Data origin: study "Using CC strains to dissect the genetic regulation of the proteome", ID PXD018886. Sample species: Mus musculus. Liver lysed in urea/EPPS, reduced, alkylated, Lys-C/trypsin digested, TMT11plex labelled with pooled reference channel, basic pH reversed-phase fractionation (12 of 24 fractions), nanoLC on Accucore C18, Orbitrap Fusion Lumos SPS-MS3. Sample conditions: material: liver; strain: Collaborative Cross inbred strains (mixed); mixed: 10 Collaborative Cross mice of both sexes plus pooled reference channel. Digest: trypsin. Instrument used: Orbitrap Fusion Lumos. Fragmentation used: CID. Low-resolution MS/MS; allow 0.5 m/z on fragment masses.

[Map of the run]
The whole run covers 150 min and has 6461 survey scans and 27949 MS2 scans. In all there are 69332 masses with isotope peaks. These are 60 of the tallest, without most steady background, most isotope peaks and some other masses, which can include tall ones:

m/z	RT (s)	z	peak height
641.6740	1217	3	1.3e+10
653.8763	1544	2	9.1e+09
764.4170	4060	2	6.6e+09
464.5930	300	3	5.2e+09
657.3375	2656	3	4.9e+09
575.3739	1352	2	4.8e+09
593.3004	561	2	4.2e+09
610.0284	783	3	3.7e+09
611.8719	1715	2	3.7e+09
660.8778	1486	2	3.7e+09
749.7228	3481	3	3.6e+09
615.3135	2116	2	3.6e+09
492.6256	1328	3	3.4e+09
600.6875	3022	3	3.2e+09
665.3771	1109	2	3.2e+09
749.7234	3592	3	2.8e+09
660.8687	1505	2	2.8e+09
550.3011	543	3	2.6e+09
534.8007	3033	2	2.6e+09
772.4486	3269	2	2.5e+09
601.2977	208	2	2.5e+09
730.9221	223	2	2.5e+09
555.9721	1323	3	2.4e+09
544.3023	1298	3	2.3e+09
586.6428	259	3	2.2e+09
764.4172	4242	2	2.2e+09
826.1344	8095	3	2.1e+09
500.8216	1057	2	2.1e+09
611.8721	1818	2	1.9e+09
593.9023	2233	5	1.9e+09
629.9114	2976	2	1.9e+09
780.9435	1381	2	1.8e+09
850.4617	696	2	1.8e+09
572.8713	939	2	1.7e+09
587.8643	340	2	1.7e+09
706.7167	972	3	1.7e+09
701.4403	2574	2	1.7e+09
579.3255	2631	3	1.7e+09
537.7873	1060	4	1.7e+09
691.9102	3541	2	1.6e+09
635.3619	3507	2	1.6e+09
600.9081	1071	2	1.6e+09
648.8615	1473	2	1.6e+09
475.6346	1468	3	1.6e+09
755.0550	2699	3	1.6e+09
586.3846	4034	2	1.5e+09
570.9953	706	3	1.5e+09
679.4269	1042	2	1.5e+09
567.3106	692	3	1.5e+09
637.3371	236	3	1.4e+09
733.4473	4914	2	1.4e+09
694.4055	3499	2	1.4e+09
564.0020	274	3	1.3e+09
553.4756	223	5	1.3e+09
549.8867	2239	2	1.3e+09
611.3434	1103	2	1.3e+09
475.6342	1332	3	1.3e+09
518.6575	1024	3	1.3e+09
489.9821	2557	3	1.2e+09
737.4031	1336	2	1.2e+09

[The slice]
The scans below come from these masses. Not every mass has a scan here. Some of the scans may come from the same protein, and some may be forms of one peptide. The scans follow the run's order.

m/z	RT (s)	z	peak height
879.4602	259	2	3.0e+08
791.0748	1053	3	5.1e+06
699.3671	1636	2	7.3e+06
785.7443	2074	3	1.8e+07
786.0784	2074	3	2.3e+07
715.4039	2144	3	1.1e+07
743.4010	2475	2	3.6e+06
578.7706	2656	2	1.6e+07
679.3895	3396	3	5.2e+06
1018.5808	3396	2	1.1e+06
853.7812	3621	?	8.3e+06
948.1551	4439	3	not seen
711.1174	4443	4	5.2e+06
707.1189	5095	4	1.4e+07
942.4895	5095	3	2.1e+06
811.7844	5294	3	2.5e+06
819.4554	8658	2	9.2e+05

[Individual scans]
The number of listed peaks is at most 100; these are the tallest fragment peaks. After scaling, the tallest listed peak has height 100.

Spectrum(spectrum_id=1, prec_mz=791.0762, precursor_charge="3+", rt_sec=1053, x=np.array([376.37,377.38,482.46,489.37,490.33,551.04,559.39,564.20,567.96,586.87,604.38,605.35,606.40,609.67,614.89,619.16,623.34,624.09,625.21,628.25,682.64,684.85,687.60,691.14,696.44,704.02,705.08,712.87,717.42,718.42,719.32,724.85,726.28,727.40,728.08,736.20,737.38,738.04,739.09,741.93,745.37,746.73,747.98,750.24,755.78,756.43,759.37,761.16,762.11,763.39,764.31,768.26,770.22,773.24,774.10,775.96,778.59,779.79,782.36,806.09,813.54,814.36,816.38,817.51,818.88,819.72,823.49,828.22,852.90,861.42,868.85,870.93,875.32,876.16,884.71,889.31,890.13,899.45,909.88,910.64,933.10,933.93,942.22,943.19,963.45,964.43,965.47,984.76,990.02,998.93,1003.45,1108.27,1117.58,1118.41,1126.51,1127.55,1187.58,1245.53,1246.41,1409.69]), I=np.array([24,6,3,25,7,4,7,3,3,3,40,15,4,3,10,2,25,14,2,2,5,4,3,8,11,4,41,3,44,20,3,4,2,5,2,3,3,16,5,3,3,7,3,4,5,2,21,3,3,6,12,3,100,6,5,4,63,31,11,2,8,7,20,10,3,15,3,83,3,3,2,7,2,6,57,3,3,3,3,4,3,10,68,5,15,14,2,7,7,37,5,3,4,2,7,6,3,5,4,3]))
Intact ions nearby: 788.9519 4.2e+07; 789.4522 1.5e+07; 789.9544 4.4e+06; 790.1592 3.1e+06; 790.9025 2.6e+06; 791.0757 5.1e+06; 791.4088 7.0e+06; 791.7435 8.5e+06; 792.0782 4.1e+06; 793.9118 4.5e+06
Peptide call: (+229.16)-HNSGTYNNQYM(+15.99)VLDLK(+229.16) - 0.99
Protein: Phospholipase B-like 1 (Plbd1, Q8VCI0)
Assigned peaks:
376.37  y1
489.37  y2
604.38  y3
717.42  y4
816.38  y5
963.45  y6
1126.51  y7
684.85  y9++
741.93  y10++
823.49  y11++
726.28  b5
889.31  b6
1003.45  b7
1117.58  b8
1245.53  b9
623.34  b9++
705.08  b10++
778.59  b11++
828.22  b12++
884.71  b13++
942.22  b14++
998.93  b15++
377.38  y1 M+1
490.33  y2 M+1
605.35  y3 M+1
718.42  y4 M+1
817.51  y5 M+1
1118.41  b8 M+1
1127.55  y7 M+1
1246.41  b9 M+1

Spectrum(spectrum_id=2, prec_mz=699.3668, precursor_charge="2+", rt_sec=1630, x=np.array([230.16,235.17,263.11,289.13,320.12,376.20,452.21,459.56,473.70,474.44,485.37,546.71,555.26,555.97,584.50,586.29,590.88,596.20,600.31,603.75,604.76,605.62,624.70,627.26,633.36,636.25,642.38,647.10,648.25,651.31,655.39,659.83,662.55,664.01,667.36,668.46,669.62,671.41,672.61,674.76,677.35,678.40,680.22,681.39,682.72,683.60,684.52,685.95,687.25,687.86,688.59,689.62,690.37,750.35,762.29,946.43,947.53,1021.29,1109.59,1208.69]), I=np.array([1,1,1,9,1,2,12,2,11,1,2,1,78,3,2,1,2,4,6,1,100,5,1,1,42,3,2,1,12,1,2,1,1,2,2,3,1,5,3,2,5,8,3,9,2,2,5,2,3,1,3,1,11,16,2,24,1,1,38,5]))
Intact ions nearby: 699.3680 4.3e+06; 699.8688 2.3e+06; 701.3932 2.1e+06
Peptide call: (+229.16)-FSTANPVYVGN - 0.99
Protein: 3 beta-hydroxysteroid dehydrogenase/Delta 5-->4-isomerase type 3 (Hsd3b3, P26150) (or a close relative)
Assigned peaks:
289.13  y3
452.21  y4
648.25  y6
762.29  y7
636.25  b4
750.35  b5
946.43  b7
1109.59  b8
1208.69  b9
690.37  p-H2O++
947.53  b7 M+1

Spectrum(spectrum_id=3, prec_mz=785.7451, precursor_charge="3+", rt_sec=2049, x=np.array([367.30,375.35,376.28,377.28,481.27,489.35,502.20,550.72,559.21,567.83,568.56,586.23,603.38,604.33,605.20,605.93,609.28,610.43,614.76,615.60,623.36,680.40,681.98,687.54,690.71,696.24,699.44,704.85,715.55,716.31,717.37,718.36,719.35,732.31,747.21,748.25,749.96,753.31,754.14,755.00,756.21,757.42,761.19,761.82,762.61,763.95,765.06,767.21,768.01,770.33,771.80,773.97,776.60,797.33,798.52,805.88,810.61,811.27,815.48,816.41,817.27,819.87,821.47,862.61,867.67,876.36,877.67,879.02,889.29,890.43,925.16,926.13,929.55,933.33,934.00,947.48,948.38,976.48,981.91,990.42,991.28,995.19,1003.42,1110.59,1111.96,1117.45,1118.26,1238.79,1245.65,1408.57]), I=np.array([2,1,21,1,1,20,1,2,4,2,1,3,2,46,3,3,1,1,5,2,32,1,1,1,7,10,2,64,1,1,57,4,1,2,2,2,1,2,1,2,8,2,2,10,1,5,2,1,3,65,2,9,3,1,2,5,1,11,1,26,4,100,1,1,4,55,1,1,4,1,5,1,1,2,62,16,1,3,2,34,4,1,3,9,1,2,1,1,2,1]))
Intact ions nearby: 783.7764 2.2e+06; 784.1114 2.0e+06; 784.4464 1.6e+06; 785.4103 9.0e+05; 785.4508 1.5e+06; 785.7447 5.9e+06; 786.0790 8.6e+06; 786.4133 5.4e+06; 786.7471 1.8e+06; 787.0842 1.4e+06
Relative to scan 1, this peptide measures about 15.99 Da lighter. Shared peaks include scan 1's b8, b9++, b10++, y1, y2, y3, y4 and y5. Moved by the same mass, divided by the ion's charge: that scan's b11++ to 770.33, b12++ to 819.87, b13++ to 876.36, b14++ to 934.00, y6 to 947.48.
Peptide call: (+229.16)-HNSGTYNNQYMVLDLK(+229.16) - 0.99
Protein: Phospholipase B-like 1 (Plbd1, Q8VCI0)
Assigned peaks:
376.28  y1
489.35  y2
604.33  y3
717.37  y4
816.41  y5
947.48  y6
1110.59  y7
889.29  b6
1003.42  b7
1117.45  b8
559.21  b8++
623.36  b9++
704.85  b10++
770.33  b11++
819.87  b12++
876.36  b13++
934.00  b14++
990.42  b15++
586.23  y3-H2O
798.52  y5-H2O
696.24  b10-NH3++ or b10-H2O++
761.82  b11-NH3++ or b11-H2O++
811.27  b12-NH3++ or b12-H2O++
377.28  y1 M+1
605.20  y3 M+1
718.36  y4 M+1
817.27  y5 M+1
890.43  b6 M+1
948.38  y6 M+1
1118.26  b8 M+1

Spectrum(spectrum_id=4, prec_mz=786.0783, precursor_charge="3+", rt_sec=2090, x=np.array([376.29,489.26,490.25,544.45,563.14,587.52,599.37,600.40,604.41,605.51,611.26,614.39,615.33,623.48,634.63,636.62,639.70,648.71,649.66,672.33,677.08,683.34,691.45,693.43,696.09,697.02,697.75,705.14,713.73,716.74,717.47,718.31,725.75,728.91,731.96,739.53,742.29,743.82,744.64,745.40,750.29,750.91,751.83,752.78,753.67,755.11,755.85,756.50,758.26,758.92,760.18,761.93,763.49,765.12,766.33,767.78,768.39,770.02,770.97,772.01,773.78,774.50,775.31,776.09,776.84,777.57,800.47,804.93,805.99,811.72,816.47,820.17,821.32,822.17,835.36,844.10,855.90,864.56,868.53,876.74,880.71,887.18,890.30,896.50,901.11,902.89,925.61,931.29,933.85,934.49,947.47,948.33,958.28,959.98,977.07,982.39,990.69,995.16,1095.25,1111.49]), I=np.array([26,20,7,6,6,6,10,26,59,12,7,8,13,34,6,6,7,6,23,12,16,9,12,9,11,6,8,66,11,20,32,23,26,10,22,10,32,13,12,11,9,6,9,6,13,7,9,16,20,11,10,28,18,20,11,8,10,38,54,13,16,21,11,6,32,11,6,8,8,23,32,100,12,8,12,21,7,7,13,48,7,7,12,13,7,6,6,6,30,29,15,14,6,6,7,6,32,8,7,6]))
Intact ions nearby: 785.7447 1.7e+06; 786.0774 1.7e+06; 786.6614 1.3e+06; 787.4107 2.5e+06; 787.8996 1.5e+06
Peptide call: (+229.16)-HNSGTYNNQYMVLDLK(+229.16) picked at isotope +1 - 0.95
Protein: Phospholipase B-like 1 (Plbd1, Q8VCI0)
Assigned peaks:
376.29  y1
489.26  y2
604.41  y3
717.47  y4
816.47  y5
947.47  y6
677.08  y9++
995.16  y15++
623.48  b9++
705.14  b10++
820.17  b12++
876.74  b13++
933.85  b14++
990.69  b15++
490.25  y2 M+1
605.51  y3 M+1

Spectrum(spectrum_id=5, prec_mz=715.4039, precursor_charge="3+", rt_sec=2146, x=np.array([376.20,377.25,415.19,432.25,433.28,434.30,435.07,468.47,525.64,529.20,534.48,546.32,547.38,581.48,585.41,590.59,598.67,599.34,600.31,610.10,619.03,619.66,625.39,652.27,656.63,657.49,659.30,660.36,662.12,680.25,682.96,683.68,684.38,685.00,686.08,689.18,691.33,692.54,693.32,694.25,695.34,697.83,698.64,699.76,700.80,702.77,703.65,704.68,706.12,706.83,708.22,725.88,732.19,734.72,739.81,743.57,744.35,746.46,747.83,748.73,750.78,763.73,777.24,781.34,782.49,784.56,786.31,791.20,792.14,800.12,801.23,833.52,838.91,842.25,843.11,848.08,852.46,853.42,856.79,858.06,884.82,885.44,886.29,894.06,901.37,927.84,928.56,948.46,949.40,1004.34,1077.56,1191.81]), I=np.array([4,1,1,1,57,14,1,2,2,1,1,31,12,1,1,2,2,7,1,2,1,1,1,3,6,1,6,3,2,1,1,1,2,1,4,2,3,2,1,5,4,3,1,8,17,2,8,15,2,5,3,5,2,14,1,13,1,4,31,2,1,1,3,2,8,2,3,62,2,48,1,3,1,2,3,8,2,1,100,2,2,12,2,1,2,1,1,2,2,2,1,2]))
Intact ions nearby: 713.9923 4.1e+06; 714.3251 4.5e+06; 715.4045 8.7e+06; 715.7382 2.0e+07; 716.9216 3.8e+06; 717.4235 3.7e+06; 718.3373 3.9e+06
Peptide call: (+229.16)-THLSLATNEDSSLLGK(+229.16) - 0.99
Protein: Palmitoyltransferase ZDHHC5 (Zdhhc5, Q8VDZ4)
Assigned peaks:
376.20  y1
433.28  y2
546.32  y3
659.30  y4
746.46  y5
833.52  y6
948.46  y7
782.49  y13++
852.46  b6
699.76  b11++
743.57  b12++
800.12  b13++
856.79  b14++
885.44  b15++
734.72  b12-H2O++ or b12-NH3++
377.25  y1 M+1
434.30  y2 M+1
547.38  y3 M+1
660.36  y4 M+1
853.42  b6 M+1
949.40  y7 M+1

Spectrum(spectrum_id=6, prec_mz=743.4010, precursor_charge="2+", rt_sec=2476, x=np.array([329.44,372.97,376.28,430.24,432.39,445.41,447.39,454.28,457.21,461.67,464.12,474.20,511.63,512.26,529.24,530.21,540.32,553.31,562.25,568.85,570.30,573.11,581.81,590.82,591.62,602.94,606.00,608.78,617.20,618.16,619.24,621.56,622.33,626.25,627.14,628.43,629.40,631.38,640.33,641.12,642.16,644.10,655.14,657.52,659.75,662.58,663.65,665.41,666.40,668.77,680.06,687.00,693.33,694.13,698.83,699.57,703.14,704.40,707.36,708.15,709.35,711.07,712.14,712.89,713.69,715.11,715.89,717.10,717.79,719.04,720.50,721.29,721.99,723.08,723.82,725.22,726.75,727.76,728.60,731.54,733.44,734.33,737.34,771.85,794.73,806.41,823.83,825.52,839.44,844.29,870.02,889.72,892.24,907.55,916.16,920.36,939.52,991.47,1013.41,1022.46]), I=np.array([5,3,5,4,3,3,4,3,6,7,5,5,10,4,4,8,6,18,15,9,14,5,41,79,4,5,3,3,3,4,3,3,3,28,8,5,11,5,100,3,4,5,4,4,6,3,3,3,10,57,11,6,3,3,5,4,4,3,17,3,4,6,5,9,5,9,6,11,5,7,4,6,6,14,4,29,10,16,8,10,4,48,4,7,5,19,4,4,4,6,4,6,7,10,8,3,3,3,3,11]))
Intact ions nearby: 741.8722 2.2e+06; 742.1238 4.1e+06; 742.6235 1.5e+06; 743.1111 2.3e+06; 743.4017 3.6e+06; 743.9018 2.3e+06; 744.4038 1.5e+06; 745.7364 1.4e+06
Peptide call: (+229.16)-NLLHVTDTGVGM - 0.99
Protein: Endoplasmin (Hsp90b1, P08113)
Assigned peaks:
464.12  y5
457.21  b2
570.30  b3
707.36  b4
806.41  b5
907.55  b6
1022.46  b7
562.25  b8++
590.82  b9++
640.33  b10++
668.77  b11++
553.31  b3-NH3
734.33  p-H2O++

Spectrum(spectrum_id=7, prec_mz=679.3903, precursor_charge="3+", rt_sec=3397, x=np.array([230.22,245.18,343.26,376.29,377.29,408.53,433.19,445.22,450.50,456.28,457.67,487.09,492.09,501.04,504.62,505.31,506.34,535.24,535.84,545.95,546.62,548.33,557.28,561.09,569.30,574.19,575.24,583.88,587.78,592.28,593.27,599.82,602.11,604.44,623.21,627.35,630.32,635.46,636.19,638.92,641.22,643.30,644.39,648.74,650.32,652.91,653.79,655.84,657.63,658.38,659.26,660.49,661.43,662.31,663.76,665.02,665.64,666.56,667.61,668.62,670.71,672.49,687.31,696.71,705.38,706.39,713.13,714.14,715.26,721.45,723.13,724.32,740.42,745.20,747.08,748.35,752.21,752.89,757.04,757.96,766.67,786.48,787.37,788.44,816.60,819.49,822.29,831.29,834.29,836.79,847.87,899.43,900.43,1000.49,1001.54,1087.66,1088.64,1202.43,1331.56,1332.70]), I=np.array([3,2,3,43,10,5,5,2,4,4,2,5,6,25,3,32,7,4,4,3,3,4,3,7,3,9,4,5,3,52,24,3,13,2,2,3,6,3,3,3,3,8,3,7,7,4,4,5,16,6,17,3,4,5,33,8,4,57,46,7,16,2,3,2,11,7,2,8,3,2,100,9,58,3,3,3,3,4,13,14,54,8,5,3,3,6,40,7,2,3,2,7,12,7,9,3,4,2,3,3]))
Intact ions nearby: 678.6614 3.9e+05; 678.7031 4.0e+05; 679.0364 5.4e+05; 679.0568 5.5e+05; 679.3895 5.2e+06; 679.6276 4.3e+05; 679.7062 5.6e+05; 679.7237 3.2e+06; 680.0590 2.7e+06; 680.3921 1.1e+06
Peptide call: (+229.16)-ILTTQLTSDELSEK(+229.16) - 0.99
Protein: Metaxin-2 (Mtx2, O88441)
Assigned peaks:
376.29  y1
505.31  y2
592.28  y3
705.38  y4
569.30  y8++
740.42  y11++
343.26  b1
456.28  b2
557.28  b3
786.48  b5
501.04  b7++
1087.66  b8
602.11  b9++
666.56  b10++
723.13  b11++
766.67  b12++
657.63  b10-H2O++
377.29  y1 M+1
506.34  y2 M+1
593.27  y3 M+1
787.37  b5 M+1

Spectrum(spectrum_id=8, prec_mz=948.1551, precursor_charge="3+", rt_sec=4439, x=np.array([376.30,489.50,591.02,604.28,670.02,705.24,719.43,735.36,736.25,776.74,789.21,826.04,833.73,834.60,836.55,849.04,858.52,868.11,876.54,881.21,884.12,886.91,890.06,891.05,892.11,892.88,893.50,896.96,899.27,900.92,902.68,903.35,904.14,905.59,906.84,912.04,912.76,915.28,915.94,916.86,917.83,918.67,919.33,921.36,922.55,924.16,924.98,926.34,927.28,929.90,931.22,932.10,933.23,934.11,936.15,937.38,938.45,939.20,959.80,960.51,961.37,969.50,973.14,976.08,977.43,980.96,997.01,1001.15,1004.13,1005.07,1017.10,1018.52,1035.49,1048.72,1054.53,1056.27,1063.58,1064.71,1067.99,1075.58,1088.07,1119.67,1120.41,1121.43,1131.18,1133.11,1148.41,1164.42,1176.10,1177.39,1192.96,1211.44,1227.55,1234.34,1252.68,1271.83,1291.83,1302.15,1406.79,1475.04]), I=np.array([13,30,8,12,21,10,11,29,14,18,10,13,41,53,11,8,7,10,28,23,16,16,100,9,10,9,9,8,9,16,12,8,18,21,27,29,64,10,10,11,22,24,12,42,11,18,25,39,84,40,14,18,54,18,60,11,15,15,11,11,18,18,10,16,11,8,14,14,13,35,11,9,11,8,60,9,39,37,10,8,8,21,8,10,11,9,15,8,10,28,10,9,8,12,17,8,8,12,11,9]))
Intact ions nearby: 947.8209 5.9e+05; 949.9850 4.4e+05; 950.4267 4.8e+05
Peptide call: (+229.16)-AGGM(+15.99)HHVC(+57.02)IEVDN(+0.98)ISAAVMDLK(+229.16) - 0.80; or (+229.16)-AGGM(+15.99)HHVC(+57.02)IEVDNISAAVMDLK(+229.16) picked at isotope +1 - 0.10
Protein: Methylmalonyl-CoA epimerase, mitochondrial (Mcee, Q9D1I5)
Assigned peaks for the first candidate:
376.30  y1
489.50  y2
604.28  y3
735.36  y4
834.60  y5
905.59  y6
1063.58  y8
1291.83  y10
1406.79  y11
1004.13  y16++
1271.83  y21++
836.55  b6
776.74  b12++
833.73  b13++
969.50  b16++
1005.07  b17++
1054.53  b18++
1120.41  b19++
1234.34  b21++ or y20-H2O++
736.25  y4 M+1

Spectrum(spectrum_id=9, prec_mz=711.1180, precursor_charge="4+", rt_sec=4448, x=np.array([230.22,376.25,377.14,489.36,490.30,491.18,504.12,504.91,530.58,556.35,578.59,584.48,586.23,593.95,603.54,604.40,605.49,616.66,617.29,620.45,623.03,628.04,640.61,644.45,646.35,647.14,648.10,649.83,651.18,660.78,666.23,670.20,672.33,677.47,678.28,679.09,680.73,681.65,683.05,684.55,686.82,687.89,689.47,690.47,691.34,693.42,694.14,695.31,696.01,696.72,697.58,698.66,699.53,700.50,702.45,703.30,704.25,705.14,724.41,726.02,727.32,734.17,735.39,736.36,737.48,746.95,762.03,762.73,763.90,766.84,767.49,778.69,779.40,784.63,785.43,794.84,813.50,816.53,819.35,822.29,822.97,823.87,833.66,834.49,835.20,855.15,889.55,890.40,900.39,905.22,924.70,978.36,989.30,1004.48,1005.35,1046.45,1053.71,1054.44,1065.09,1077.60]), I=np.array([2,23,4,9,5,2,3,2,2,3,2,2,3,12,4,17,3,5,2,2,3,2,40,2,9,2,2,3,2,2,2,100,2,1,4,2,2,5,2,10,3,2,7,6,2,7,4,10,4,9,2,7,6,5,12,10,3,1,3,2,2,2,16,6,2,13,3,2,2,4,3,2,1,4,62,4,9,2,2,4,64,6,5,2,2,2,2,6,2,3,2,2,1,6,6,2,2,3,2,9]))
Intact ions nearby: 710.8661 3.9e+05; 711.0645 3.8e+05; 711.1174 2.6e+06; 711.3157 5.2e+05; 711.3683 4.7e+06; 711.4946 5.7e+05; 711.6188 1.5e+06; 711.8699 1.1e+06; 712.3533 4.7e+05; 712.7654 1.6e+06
Peptide call: (+229.16)-AGGM(+15.99)HHVC(+57.02)IEVDNISAAVMDLK(+229.16) - 0.99
Protein: Methylmalonyl-CoA epimerase, mitochondrial (Mcee, Q9D1I5)
Assigned peaks:
376.25  y1
489.36  y2
604.40  y3
735.39  y4
593.95  b14+++
1004.48  b17++
670.20  b17+++
746.95  b19+++
785.43  b20+++
822.97  b21+++
646.35  b16+++ or y10++
377.14  y1 M+1
605.49  y3 M+1
736.36  y4 M+1

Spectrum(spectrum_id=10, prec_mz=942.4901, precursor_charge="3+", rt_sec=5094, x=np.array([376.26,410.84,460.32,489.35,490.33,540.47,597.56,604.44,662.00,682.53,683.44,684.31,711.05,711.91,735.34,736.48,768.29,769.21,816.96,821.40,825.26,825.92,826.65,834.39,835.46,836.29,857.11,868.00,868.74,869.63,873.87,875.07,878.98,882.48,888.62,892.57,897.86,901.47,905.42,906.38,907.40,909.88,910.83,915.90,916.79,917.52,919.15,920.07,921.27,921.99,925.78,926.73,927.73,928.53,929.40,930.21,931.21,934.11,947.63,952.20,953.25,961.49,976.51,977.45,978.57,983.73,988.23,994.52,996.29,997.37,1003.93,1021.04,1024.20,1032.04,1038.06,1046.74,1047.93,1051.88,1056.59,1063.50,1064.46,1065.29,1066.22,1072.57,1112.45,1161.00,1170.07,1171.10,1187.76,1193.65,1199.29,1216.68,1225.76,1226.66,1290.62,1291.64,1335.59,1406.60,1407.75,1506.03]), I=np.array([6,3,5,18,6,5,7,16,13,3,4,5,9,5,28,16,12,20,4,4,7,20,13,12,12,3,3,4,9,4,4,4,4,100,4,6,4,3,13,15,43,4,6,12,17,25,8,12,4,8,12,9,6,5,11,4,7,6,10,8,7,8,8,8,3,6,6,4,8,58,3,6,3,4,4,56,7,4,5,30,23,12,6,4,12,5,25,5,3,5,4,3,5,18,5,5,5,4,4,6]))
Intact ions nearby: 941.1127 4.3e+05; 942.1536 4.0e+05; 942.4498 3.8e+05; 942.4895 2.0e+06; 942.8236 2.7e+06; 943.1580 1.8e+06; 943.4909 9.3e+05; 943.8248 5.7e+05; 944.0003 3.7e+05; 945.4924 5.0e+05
Compared with scan 9, this peptide measures about 15.99 Da lighter. Shared peaks include scan 9's y1, y2, y3 and y4.
Peptide call: (+229.16)-AGGMHHVC(+57.02)IEVDNISAAVMDLK(+229.16) - 0.99
Protein: Methylmalonyl-CoA epimerase, mitochondrial (Mcee, Q9D1I5)
Assigned peaks:
376.26  y1
489.35  y2
604.44  y3
735.34  y4
834.39  y5
905.42  y6
976.51  y7
1063.50  y8
1290.62  y10
873.87  y14++
711.05  b11++
768.29  b12++
825.26  b13++
925.78  b15++
901.47  b7-H2O
490.33  y2 M+1
736.48  y4 M+1
1064.46  y8 M+1
1291.64  y10 M+1

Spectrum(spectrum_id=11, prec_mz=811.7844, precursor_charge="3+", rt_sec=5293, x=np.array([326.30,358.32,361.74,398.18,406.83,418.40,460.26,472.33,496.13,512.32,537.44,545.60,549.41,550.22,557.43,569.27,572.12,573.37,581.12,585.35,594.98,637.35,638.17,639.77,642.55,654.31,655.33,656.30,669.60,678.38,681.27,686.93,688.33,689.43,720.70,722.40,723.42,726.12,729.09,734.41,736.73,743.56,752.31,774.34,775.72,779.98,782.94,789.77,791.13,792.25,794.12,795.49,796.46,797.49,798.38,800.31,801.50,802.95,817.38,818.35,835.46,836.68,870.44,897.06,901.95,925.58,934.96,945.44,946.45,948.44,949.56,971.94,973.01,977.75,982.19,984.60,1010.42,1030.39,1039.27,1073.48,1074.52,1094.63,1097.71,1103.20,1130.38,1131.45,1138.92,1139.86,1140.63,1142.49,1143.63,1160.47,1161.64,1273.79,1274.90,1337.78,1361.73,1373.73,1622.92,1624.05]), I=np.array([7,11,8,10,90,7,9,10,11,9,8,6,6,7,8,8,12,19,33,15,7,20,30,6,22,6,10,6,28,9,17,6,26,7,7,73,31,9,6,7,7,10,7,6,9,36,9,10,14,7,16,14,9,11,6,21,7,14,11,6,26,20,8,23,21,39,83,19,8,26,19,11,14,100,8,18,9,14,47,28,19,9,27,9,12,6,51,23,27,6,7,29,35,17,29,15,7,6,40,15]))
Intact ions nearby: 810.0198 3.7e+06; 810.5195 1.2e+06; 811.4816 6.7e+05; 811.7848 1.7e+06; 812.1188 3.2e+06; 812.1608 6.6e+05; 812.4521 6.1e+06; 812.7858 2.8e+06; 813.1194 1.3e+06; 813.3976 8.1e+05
Peptide call: (+229.16)-MVIDEQQSPDIILPIHSLR - 0.99
Protein: Low-density lipoprotein receptor-related protein 6 (Lrp6, O88572)
Assigned peaks:
512.32  y4
722.40  y6
361.74  y6++
835.46  y7
418.40  y7++
948.44  y8
1273.79  y11
637.35  y11++
460.26  b2
573.37  b3
688.33  b4
817.38  b5
945.44  b6
1160.47  b8
686.93  b10++
743.56  b11++
1130.38  b18++
1142.49  b8-H2O
734.41  b11-H2O++
1073.48  b7 or b17++
689.43  b4 M+1
723.42  y6 M+1
818.35  b5 M+1
946.45  b6 M+1
949.56  y8 M+1

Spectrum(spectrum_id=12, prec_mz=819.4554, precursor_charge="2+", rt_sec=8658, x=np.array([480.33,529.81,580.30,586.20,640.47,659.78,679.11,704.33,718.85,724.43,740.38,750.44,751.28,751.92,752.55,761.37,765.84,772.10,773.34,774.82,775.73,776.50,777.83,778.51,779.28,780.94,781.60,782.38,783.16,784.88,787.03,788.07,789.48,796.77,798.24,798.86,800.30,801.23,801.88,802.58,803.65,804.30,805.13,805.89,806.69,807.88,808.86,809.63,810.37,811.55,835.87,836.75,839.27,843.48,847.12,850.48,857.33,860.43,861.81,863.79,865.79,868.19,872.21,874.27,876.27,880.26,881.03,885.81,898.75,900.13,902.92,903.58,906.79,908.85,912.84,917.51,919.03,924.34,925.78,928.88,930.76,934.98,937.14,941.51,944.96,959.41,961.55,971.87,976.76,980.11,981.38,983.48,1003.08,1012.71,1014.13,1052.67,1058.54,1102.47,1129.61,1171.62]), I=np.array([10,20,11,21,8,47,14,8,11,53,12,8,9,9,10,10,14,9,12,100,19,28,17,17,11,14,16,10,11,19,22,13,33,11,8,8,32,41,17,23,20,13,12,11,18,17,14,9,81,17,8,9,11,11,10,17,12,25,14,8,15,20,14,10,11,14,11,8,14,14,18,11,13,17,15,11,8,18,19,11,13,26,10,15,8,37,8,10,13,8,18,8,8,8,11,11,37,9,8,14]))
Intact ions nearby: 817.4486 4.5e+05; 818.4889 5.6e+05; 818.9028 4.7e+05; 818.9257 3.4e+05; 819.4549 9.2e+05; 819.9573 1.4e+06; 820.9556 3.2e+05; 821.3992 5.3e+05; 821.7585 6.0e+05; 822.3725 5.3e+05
Peptide call: (+229.16)-TVMDLAVVLFETA - 0.85
Protein: Endoplasmin (Hsp90b1, P08113)
Assigned peaks:
580.30  y5
778.51  y7
789.48  b5
860.43  b6
959.41  b7
1058.54  b8
1171.62  b9
941.51  b7-H2O
761.37  a5
810.37  p-H2O++

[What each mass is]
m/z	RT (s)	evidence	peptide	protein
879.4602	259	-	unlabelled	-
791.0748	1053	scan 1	(+229.16)-HNSGTYNNQYM(+15.99)VLDLK(+229.16)	Plbd1
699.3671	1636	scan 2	(+229.16)-FSTANPVYVGN	Hsd3b3 (or a close relative)
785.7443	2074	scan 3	(+229.16)-HNSGTYNNQYMVLDLK(+229.16)	Plbd1
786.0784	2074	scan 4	(+229.16)-HNSGTYNNQYMVLDLK(+229.16) picked at isotope +1	Plbd1
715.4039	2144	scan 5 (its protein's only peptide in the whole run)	(+229.16)-THLSLATNEDSSLLGK(+229.16)	Zdhhc5 (rests on one peptide)
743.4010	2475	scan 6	(+229.16)-NLLHVTDTGVGM	Hsp90b1
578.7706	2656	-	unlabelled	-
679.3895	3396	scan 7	(+229.16)-ILTTQLTSDELSEK(+229.16)	Mtx2
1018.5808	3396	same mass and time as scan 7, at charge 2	(+229.16)-ILTTQLTSDELSEK(+229.16)	Mtx2
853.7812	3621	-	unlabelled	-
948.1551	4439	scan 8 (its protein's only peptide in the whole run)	(+229.16)-AGGM(+15.99)HHVC(+57.02)IEVDN(+0.98)ISAAVMDLK(+229.16) (uncertain)	Mcee (rests on one peptide)
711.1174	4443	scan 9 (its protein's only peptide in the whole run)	(+229.16)-AGGM(+15.99)HHVC(+57.02)IEVDNISAAVMDLK(+229.16)	Mcee (rests on one peptide)
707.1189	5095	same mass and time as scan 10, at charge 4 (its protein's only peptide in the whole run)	(+229.16)-AGGMHHVC(+57.02)IEVDNISAAVMDLK(+229.16)	Mcee (rests on one peptide)
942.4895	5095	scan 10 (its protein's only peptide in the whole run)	(+229.16)-AGGMHHVC(+57.02)IEVDNISAAVMDLK(+229.16)	Mcee (rests on one peptide)
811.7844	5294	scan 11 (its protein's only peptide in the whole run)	(+229.16)-MVIDEQQSPDIILPIHSLR	Lrp6 (rests on one peptide)
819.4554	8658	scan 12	(+229.16)-TVMDLAVVLFETA	Hsp90b1

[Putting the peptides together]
- Scans 6 and 12: 2 peptides of Endoplasmin (Hsp90b1, P08113). These scans cover residues 143-154 and 709-721 of its 802 residues.